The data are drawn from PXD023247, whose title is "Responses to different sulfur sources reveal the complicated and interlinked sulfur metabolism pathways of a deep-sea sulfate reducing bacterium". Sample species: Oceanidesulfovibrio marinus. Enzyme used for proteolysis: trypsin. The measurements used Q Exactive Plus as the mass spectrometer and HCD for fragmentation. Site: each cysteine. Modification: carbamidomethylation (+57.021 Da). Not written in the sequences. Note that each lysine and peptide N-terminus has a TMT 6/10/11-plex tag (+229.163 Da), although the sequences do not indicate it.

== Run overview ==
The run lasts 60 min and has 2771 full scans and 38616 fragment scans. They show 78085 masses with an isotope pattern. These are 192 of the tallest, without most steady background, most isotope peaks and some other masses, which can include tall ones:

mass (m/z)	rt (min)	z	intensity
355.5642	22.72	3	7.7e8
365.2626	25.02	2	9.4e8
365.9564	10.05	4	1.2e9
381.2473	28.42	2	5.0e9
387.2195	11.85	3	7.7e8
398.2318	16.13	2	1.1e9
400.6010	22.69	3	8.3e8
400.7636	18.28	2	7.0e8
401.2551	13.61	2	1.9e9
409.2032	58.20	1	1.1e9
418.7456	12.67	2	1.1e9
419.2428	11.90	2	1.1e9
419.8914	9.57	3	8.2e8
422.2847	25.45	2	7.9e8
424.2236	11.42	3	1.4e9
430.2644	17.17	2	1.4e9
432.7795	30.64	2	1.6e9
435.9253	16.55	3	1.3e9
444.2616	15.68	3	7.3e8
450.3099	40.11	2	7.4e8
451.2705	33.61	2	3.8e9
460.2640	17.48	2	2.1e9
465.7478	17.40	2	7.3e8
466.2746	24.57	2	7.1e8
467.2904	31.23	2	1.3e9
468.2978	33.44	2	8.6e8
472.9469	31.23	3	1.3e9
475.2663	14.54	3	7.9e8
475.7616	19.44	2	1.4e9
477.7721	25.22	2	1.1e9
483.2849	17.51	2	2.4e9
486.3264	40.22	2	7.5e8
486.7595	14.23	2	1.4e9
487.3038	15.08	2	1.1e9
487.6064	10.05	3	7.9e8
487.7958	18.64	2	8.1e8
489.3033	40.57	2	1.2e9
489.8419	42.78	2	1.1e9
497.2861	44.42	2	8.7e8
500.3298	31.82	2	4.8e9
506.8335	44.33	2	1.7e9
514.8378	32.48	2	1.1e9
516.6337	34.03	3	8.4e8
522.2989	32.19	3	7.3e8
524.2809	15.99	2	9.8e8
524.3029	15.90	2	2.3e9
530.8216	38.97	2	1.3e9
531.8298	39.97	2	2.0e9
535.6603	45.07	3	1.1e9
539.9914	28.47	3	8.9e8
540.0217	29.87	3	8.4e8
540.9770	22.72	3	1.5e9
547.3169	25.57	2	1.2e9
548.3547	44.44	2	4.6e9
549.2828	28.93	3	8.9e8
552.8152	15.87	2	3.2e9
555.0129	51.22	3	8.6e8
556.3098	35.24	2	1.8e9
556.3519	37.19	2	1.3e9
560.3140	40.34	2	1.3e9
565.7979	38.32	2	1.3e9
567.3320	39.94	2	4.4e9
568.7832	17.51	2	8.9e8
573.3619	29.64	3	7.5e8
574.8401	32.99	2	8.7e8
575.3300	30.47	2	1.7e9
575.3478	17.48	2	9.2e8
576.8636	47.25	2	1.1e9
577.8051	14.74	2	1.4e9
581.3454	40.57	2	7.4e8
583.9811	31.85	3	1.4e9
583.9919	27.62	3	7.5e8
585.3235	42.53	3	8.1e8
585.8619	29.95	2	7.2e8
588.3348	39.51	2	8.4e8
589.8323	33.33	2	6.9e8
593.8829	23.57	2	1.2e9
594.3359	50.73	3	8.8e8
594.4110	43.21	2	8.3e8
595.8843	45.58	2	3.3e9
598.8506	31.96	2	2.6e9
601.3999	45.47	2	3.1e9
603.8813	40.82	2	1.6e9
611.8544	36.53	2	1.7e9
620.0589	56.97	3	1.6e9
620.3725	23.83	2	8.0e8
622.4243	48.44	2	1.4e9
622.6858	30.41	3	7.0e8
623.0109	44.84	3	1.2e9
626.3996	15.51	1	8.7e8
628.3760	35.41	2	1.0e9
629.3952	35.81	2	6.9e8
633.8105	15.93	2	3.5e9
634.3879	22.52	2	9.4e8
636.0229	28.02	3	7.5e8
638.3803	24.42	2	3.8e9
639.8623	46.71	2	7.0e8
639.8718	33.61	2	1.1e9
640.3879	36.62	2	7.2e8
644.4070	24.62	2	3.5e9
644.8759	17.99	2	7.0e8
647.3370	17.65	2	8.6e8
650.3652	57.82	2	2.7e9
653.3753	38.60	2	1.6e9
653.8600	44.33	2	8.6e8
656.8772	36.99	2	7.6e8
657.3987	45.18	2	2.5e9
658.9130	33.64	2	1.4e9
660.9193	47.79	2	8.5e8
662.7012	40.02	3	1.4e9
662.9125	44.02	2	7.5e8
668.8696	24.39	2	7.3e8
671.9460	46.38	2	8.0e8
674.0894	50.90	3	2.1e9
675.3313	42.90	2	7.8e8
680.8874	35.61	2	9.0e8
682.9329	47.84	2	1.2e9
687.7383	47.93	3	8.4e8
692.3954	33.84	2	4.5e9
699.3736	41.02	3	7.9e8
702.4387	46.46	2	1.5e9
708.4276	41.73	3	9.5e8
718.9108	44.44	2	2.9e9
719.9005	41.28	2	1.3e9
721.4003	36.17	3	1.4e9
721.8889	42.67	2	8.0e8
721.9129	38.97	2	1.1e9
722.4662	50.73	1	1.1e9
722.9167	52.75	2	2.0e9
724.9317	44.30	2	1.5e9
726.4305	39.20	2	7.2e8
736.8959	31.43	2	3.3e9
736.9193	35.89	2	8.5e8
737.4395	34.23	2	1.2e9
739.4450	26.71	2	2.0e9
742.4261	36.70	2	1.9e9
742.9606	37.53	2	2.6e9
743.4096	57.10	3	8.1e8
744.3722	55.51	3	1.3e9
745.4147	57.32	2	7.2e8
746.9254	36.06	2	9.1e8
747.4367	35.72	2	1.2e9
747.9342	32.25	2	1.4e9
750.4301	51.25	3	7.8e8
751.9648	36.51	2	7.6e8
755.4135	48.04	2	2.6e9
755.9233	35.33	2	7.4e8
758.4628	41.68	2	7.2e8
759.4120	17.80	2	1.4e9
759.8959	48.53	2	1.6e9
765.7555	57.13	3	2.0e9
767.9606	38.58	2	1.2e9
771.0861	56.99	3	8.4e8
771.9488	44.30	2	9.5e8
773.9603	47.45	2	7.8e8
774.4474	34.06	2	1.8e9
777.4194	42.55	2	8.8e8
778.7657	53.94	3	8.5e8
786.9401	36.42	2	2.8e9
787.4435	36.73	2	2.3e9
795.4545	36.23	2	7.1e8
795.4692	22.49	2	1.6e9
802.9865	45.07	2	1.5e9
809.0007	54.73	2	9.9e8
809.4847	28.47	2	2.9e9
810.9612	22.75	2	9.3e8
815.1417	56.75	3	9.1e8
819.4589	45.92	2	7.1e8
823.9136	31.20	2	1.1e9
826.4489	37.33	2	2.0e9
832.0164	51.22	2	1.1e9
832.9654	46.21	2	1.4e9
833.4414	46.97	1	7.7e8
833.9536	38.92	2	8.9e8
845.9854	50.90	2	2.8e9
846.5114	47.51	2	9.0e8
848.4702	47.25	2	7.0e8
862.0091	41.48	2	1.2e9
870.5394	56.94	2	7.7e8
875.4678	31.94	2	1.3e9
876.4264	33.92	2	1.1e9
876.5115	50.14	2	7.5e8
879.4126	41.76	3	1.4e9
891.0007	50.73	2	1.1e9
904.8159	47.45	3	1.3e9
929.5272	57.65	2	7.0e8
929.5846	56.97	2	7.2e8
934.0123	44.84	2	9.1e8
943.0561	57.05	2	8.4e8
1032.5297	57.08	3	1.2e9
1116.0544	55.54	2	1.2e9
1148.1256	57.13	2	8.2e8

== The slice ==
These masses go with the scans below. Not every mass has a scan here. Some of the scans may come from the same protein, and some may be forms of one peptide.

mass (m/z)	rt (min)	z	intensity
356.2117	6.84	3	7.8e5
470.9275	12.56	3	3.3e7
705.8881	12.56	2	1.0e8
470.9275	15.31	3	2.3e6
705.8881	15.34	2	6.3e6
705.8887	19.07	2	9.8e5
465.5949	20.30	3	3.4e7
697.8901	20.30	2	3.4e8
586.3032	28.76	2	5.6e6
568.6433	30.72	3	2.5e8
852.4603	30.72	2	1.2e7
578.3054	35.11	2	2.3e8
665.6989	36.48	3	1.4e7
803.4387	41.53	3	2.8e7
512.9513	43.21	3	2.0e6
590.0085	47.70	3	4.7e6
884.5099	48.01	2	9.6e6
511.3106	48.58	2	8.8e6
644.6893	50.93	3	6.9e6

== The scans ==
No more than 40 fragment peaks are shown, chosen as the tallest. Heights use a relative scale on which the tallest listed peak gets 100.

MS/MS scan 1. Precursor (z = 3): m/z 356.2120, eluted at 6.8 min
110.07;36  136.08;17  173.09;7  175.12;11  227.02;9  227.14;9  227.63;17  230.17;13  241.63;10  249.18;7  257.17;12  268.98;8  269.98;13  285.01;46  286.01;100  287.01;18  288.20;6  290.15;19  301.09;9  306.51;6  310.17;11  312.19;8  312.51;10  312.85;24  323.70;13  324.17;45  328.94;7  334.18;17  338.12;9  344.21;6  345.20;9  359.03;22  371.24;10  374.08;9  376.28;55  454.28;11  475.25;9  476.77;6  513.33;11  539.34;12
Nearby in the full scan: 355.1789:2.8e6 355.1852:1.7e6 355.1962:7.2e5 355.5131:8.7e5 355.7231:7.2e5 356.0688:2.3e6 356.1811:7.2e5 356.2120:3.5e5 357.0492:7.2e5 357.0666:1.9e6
Top hit: unknown

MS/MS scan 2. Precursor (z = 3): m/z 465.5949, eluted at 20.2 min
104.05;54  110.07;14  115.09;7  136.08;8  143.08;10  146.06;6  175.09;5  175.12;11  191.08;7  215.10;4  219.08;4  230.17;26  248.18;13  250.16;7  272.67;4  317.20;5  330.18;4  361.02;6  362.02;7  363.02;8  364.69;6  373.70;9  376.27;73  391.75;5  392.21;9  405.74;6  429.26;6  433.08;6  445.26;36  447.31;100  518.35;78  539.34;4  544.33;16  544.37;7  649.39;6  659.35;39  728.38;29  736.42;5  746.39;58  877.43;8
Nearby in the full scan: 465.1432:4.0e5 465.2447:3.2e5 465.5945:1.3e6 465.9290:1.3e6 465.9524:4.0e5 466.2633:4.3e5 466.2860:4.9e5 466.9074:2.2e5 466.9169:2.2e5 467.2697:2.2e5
Top hit: SQVDSMAAK
How sure: 99%
Lower-ranked matches: none close
Identified fragments: 104.05 [Imm-M], 115.09 [int AA-CO], 143.08 [int AA], 191.08 [int SM-CO], 215.10 [int VD], 219.08 [int SM], 230.17 [cleaved tag], 317.20 [b1+], 376.27 [y1+], 445.26 [b2+], 447.31 [y2+], 518.35 [y3+], 544.33 [b3+], 649.39 [y4+], 659.35 [b4+], 728.38 [b5-H2O+], 736.42 [y5+], 746.39 [b5+], 877.43 [b6+]

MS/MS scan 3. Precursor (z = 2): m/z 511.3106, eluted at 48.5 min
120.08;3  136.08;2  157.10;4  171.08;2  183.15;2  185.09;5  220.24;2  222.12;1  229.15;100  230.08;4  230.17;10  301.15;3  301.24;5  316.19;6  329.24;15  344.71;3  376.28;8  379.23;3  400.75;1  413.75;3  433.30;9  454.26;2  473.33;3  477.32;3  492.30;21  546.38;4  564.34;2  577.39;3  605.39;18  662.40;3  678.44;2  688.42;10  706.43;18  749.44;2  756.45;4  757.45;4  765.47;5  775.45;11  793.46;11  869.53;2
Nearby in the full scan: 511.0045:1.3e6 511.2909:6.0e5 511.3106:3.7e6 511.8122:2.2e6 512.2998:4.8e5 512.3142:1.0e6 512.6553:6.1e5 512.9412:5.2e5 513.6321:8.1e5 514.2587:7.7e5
Top hit: VYLTSPL
How sure: 95%
Lower-ranked matches: none close
Identified fragments: 136.08 [Imm-Y], 157.10 [int SP-CO], 185.09 [int SP], 229.15 [y2+], 230.17 [cleaved tag], 301.24 [a1+], 316.19 [y3+], 329.24 [b1+], 492.30 [b2+], 577.39 [a3+], 605.39 [b3+], 678.44 [a4+], 688.42 [b4-H2O+], 706.43 [b4+], 765.47 [a5+], 775.45 [b5-H2O+], 793.46 [b5+]

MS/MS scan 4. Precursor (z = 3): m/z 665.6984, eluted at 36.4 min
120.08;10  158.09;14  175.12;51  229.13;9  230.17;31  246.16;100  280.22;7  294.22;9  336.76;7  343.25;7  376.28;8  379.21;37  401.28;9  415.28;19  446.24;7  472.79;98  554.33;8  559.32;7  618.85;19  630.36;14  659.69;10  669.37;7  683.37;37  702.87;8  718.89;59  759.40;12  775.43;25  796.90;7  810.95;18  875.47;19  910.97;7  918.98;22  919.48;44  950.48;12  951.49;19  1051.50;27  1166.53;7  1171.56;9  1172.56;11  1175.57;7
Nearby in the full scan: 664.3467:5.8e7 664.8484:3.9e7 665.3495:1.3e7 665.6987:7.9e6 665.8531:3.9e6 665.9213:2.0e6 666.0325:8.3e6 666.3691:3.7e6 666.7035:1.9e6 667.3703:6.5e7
Top hit: KLEDYEEALAEAR
How sure: 99%
Lower-ranked matches: none close
Identified fragments: 158.09 [y1-NH3+], 175.12 [y1+], 229.13 [y2-NH3+], 230.17 [cleaved tag], 246.16 [y2+], 294.22 [b1++], 415.28 [b3++], 446.24 [y4+], 472.79 [b4++], 554.33 [b5++], 559.32 [y5+], 618.85 [b6++], 630.36 [y6+], 659.69 [precursor-H2O+++], 683.37 [b7++], 718.89 [b8++], 759.40 [y7+], 775.43 [b9++], 810.95 [b10++], 875.47 [b11++], 1051.50 [y9+], 1166.53 [y10+]

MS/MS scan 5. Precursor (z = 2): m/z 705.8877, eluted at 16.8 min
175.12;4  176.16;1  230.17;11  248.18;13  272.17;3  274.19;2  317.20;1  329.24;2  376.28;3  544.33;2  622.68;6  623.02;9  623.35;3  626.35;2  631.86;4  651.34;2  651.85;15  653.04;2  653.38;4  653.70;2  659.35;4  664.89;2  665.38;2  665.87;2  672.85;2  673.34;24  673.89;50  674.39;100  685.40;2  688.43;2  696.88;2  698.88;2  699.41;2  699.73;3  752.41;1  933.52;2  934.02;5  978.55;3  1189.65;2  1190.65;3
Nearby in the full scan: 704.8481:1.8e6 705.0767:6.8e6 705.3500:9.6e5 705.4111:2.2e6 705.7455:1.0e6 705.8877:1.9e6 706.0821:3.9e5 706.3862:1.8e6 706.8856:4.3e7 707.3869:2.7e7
Relative to scan 2, this peptide measures about 16.00 Da heavier. Recurring here: scan 2's b1+, b3+, b4+ and y1+. Shifted by that mass: that scan's y4+ to 665.38, y5+ to 752.41.
Top hit: SQVDSM[Oxidation]AAK
How sure: 90%
Lower-ranked matches: none close
Identified fragments: 230.17 [cleaved tag], 317.20 [b1+], 376.28 [y1+], 544.33 [b3+], 659.35 [b4+], 665.38 [y4+], 696.88 [precursor-H2O++], 752.41 [y5+]

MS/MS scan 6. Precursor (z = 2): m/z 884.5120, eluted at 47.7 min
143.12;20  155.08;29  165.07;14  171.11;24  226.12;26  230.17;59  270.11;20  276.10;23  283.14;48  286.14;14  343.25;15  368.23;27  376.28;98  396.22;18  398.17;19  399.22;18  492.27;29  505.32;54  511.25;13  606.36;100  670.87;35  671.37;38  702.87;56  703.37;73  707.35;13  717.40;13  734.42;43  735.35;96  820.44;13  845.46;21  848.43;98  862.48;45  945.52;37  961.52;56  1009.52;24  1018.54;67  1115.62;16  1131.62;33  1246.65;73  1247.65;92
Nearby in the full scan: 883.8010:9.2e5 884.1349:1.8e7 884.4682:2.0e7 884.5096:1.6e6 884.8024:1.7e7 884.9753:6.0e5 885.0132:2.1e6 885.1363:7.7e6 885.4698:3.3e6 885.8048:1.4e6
Top hit: LMSEFGGTVQLK
How sure: 60%
Lower-ranked matches: none close
Identified fragments: 230.17 [cleaved tag], 343.25 [b1+], 376.28 [y1+]
Apparently also in the isolation window: FDNEIIGIDPGAGIM[Oxidation]QQTEK, 3+, precursor 884.13. Ions: 492.27 [b2+], 505.32 [y2+], 606.36 [y3+], 734.42 [y4+], 735.35 [b4+], 848.43 [b5+], 862.48 [y5+], 961.52 [b6+], 1009.52 [y6+], 1018.54 [b7+], 1131.62 [b8+], 1246.65 [b9+]

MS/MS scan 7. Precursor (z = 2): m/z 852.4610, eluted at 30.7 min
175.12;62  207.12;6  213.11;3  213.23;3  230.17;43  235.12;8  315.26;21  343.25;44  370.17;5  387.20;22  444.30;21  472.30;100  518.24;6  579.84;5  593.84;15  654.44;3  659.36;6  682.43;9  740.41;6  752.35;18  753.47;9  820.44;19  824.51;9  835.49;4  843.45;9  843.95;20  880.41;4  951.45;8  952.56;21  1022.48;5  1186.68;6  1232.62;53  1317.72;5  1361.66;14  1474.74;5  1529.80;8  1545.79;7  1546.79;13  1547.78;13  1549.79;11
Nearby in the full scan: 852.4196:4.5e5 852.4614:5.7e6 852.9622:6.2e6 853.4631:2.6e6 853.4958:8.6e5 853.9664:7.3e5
Top hit: LEPLAAQPHMPDR
How sure: 99%
Lower-ranked matches: none close
Identified fragments: 175.12 [y1+], 207.12 [int PH-CO], 230.17 [cleaved tag], 235.12 [int PH], 315.26 [a1+], 343.25 [b1+], 370.17 [y3-NH3+], 387.20 [y3+], 444.30 [a2+], 472.30 [b2+], 518.24 [y4+], 593.84 [b9++], 654.44 [a4+], 659.36 [b10++], 682.43 [b4+], 752.35 [y6+], 753.47 [b5+], 824.51 [b6+], 843.45 [precursor-H2O++], 843.95 [precursor-NH3++], 880.41 [y7+], 951.45 [y8+], 952.56 [b7+], 1022.48 [y9+], 1186.68 [b9+], 1232.62 [y11+], 1317.72 [b10+], 1361.66 [y12+], 1529.80 [b12+]

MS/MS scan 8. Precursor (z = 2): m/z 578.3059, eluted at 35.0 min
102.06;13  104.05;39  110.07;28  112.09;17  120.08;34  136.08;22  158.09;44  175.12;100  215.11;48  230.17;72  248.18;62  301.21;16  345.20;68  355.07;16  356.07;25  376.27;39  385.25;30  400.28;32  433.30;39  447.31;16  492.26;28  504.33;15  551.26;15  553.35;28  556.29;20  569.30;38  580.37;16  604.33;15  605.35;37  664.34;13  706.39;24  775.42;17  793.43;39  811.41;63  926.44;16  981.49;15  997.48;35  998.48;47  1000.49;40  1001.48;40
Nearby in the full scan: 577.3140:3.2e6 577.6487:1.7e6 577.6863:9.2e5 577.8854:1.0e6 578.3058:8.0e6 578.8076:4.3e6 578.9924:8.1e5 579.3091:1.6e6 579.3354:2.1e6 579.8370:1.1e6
Top hit: DFLTSMGR
How sure: 99%
Lower-ranked matches: none close
Identified fragments: 104.05 [Imm-M], 112.09 [Imm-R-NH3], 120.08 [Imm-F], 158.09 [y1-NH3+], 175.12 [y1+], 215.11 [y2-NH3+], 230.17 [cleaved tag], 345.20 [b1+], 492.26 [b2+], 551.26 [y5+], 569.30 [precursor-H2O++], 605.35 [b3+], 664.34 [y6+], 706.39 [b4+], 775.42 [b5-H2O+], 793.43 [b5+], 811.41 [y7+], 981.49 [b7+]

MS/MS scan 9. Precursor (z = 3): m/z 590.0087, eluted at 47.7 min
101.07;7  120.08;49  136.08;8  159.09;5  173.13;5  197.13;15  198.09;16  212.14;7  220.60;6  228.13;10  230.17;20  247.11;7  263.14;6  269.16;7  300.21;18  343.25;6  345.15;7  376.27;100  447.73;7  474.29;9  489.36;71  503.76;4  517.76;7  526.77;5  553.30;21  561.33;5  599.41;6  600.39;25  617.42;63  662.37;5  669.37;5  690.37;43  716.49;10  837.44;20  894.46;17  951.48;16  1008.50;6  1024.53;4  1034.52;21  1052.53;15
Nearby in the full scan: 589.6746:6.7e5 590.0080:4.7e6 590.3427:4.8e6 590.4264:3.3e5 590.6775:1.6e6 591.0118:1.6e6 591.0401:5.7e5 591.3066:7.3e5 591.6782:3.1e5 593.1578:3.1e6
Top hit: LMSEFGGTVQLK
How sure: 99%
Lower-ranked matches: none close
Identified fragments: 101.07 [Imm-Q], 120.08 [Imm-F], 228.13 [int VQ], 230.17 [cleaved tag], 343.25 [b1+], 376.27 [y1+], 474.29 [b2+], 489.36 [y2+], 561.33 [b3+], 599.41 [y3-H2O+], 600.39 [y3-NH3+], 617.42 [y3+], 662.37 [a4+], 690.37 [b4+], 716.49 [y4+], 837.44 [b5+], 894.46 [b6+], 951.48 [b7+], 1024.53 [a8+], 1034.52 [b8-H2O+], 1052.53 [b8+]

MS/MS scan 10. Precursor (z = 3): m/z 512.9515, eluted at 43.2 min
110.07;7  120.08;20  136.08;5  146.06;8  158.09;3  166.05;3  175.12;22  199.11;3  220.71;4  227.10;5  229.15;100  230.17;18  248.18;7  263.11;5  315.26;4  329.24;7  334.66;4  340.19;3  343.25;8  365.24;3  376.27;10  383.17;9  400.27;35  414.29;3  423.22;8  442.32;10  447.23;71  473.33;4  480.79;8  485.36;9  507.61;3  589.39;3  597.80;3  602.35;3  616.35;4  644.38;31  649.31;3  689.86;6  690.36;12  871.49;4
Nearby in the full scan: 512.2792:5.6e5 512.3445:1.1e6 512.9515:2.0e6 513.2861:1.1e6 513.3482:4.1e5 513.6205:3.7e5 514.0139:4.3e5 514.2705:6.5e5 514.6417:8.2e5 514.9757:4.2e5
Top hit: not identified

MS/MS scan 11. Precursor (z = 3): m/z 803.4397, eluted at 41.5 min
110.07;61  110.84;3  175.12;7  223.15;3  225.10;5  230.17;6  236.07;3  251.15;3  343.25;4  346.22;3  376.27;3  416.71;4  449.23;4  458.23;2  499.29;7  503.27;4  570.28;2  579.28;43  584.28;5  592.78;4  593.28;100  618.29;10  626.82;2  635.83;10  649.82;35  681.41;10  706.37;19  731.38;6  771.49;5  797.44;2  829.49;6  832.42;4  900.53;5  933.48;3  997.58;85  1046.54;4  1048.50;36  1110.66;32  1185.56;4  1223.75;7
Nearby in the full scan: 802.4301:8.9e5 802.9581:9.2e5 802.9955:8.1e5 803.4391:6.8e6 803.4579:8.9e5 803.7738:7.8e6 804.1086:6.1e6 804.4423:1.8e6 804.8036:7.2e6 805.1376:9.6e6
Top hit: TGDDITTDHILPAGAQITALR
How sure: 99%
Lower-ranked matches: none close
Identified fragments: 110.07 [Imm-H], 175.12 [y1+], 223.15 [int HI-CO], 230.17 [cleaved tag], 251.15 [int HI], 499.29 [y10++], 503.27 [b3+], 584.28 [b9-H2O++], 593.28 [b9++], 618.29 [b4+], 649.82 [b10++], 706.37 [b11++], 731.38 [b5+], 797.44 [precursor-H2O+++], 829.49 [y8+], 832.42 [b6+], 900.53 [y9+], 933.48 [b7+], 997.58 [y10+], 1048.50 [b8+], 1110.66 [y11+], 1185.56 [b9+], 1223.75 [y12+]

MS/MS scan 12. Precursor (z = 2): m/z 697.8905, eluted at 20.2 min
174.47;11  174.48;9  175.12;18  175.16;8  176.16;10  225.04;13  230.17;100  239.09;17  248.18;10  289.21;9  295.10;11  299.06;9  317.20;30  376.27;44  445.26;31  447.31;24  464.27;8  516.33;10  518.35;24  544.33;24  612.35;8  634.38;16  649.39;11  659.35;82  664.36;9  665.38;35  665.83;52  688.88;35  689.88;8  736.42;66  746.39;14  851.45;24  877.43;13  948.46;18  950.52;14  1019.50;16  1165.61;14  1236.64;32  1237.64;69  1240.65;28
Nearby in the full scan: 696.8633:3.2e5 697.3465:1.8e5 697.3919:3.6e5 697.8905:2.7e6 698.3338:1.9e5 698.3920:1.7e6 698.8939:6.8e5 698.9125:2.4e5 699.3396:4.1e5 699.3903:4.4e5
The same neutral mass as scan 2, in a different charge state and at about the same time. Recurring here: that scan's b4+, b5+, b6+, y1+, y2+, y3+, y4+ and y5+.
Top hit: SQVDSMAAK
How sure: 99%
Lower-ranked matches: none close
Identified fragments: 230.17 [cleaved tag], 289.21 [a1+], 317.20 [b1+], 376.27 [y1+], 445.26 [b2+], 447.31 [y2+], 516.33 [a3+], 518.35 [y3+], 544.33 [b3+], 649.39 [y4+], 659.35 [b4+], 688.88 [precursor-H2O++], 736.42 [y5+], 746.39 [b5+], 851.45 [y6+], 877.43 [b6+], 948.46 [b7+], 950.52 [y7+], 1019.50 [b8+]

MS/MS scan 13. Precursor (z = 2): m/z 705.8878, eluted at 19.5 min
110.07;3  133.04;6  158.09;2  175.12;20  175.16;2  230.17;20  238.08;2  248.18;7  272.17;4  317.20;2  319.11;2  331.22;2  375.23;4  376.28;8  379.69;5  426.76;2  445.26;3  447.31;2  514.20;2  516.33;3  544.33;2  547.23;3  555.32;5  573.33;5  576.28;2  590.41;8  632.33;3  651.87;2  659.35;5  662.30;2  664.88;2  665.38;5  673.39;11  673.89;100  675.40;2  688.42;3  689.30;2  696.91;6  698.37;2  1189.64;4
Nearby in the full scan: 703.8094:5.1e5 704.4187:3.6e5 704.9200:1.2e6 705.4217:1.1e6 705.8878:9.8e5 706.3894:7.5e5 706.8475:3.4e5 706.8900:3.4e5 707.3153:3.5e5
Same precursor as scan 5, but 3 min later. The peaks in common include scan 5's b1+, b3+, b4+, y1+ and y4+.
Top hit: SQVDSM[Oxidation]AAK
How sure: 90%
Lower-ranked matches: none close
Identified fragments: 230.17 [cleaved tag], 317.20 [b1+], 376.28 [y1+], 445.26 [b2+], 447.31 [y2+], 516.33 [a3+], 544.33 [b3+], 659.35 [b4+], 665.38 [y4+], 673.89 [precursor-CH4SO++], 688.42 [y5-CH4SO+]

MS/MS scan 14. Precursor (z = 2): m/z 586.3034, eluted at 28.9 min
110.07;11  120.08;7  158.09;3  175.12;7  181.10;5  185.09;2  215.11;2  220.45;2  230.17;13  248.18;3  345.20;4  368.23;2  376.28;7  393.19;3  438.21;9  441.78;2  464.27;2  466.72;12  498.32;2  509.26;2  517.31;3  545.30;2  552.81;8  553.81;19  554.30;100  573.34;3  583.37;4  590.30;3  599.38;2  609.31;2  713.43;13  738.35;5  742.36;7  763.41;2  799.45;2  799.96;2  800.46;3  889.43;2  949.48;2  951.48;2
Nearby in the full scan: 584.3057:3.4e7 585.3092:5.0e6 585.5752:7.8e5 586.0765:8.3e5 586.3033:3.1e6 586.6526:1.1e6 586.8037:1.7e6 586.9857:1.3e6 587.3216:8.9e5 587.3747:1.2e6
Top hit: DFLTSM[Oxidation]GR
How sure: 90%
Lower-ranked matches: none close
Identified fragments: 120.08 [Imm-F], 158.09 [y1-NH3+], 175.12 [y1+], 215.11 [y2-NH3+], 230.17 [cleaved tag], 345.20 [b1+], 464.27 [a2+], 554.30 [precursor-CH4SO++], 763.41 [y7-CH4SO+]
Apparently also in the isolation window: YSEEHGLPVTIAGR, 3+, precursor 586.65. Ions: 517.31 [y5+], 609.31 [b3+], 713.43 [y7+], 738.35 [b4+]

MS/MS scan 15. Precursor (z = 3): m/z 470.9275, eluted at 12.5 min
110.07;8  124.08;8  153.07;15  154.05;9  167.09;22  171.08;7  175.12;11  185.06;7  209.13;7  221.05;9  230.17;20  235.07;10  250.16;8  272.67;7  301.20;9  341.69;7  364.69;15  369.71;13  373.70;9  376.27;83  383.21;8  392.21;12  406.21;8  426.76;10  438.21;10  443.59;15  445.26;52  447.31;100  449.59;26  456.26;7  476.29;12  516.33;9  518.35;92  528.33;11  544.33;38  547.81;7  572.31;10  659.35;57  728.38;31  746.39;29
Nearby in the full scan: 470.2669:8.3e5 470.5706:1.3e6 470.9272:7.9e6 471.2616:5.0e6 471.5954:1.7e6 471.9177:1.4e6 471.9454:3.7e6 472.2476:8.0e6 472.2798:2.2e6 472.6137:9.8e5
The same neutral mass as scan 5, in a different charge state, but 4 min earlier. Recurring here: scan 5's b3+, b4+ and y1+.
Top hit: SQVDSM[Oxidation]AAK
How sure: 99%
Lower-ranked matches: none close
Identified fragments: 230.17 [cleaved tag], 235.07 [int SM[Oxidation]], 376.27 [y1+], 445.26 [b2+], 447.31 [y2+], 449.59 [precursor-CH4SO+++], 516.33 [a3+], 518.35 [y3+], 544.33 [b3+], 659.35 [b4+], 728.38 [b5-H2O+], 746.39 [b5+]

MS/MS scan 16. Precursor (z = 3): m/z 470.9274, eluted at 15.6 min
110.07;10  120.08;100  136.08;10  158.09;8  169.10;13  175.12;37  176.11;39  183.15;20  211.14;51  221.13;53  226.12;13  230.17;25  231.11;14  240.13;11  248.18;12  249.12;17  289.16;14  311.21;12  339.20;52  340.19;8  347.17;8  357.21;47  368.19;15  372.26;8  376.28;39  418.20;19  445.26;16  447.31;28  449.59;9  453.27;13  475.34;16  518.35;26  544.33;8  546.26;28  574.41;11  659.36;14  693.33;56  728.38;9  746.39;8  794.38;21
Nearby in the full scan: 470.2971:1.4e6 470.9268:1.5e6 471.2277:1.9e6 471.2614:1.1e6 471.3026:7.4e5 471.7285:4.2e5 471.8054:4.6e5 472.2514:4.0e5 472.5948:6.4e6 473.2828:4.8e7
The same precursor as scan 15, but 3 min later. The peaks in common include scan 15's b2+, b3+, b4+, b5+, y1+, y2+ and y3+.
Top hit: SQVDSM[Oxidation]AAK
How sure: 99%
Lower-ranked matches: none close
Identified fragments: 230.17 [cleaved tag], 376.28 [y1+], 445.26 [b2+], 447.31 [y2+], 449.59 [precursor-CH4SO+++], 518.35 [y3+], 544.33 [b3+], 659.36 [b4+], 728.38 [b5-H2O+], 746.39 [b5+]

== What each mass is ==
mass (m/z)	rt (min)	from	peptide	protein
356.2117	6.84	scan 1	unknown	-
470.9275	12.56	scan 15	SQVDSM[Oxidation]AAK	atpF
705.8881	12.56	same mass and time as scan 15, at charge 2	SQVDSM[Oxidation]AAK	atpF
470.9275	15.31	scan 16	SQVDSM[Oxidation]AAK	atpF
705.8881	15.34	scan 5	SQVDSM[Oxidation]AAK	atpF
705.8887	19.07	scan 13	SQVDSM[Oxidation]AAK	atpF
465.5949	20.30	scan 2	SQVDSMAAK	atpF
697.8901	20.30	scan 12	SQVDSMAAK	atpF
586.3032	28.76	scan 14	DFLTSM[Oxidation]GR	Aconitate hydratase A (A0ABX6NHU3)
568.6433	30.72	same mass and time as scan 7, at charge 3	LEPLAAQPHMPDR	Aconitate hydratase A (A0ABX6NHU3)
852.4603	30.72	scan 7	LEPLAAQPHMPDR	Aconitate hydratase A (A0ABX6NHU3)
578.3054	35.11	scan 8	DFLTSMGR	Aconitate hydratase A (A0ABX6NHU3)
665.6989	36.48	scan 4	KLEDYEEALAEAR	atpF
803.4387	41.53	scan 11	TGDDITTDHILPAGAQITALR	Aconitate hydratase A (A0ABX6NHU3)
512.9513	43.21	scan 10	unknown	-
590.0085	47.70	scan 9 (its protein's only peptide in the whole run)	LMSEFGGTVQLK	histidine kinase (A0A6P1ZC64) (rests on one peptide)
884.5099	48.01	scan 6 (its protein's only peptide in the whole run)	LMSEFGGTVQLK (uncertain)	histidine kinase (A0A6P1ZC64), if the peptide is right (rests on one peptide)
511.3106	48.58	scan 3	VYLTSPL	Aconitate hydratase A (A0ABX6NHU3)
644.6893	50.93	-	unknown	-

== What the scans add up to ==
- Scans 2, 4, 5, 12, 13, 15 and 16: 2 peptides of ATP synthase subunit b (atpF, A0A6P1ZK33). These scans cover residues 58-70 and 123-131 of its 138 residues.
- Scans 3, 7, 8, 11 and 14: 4 peptides of Aconitate hydratase A (E8L03_09675, A0ABX6NHU3). These scans cover residues 234-241, 267-279, 394-400 and 476-496 of its 649 residues.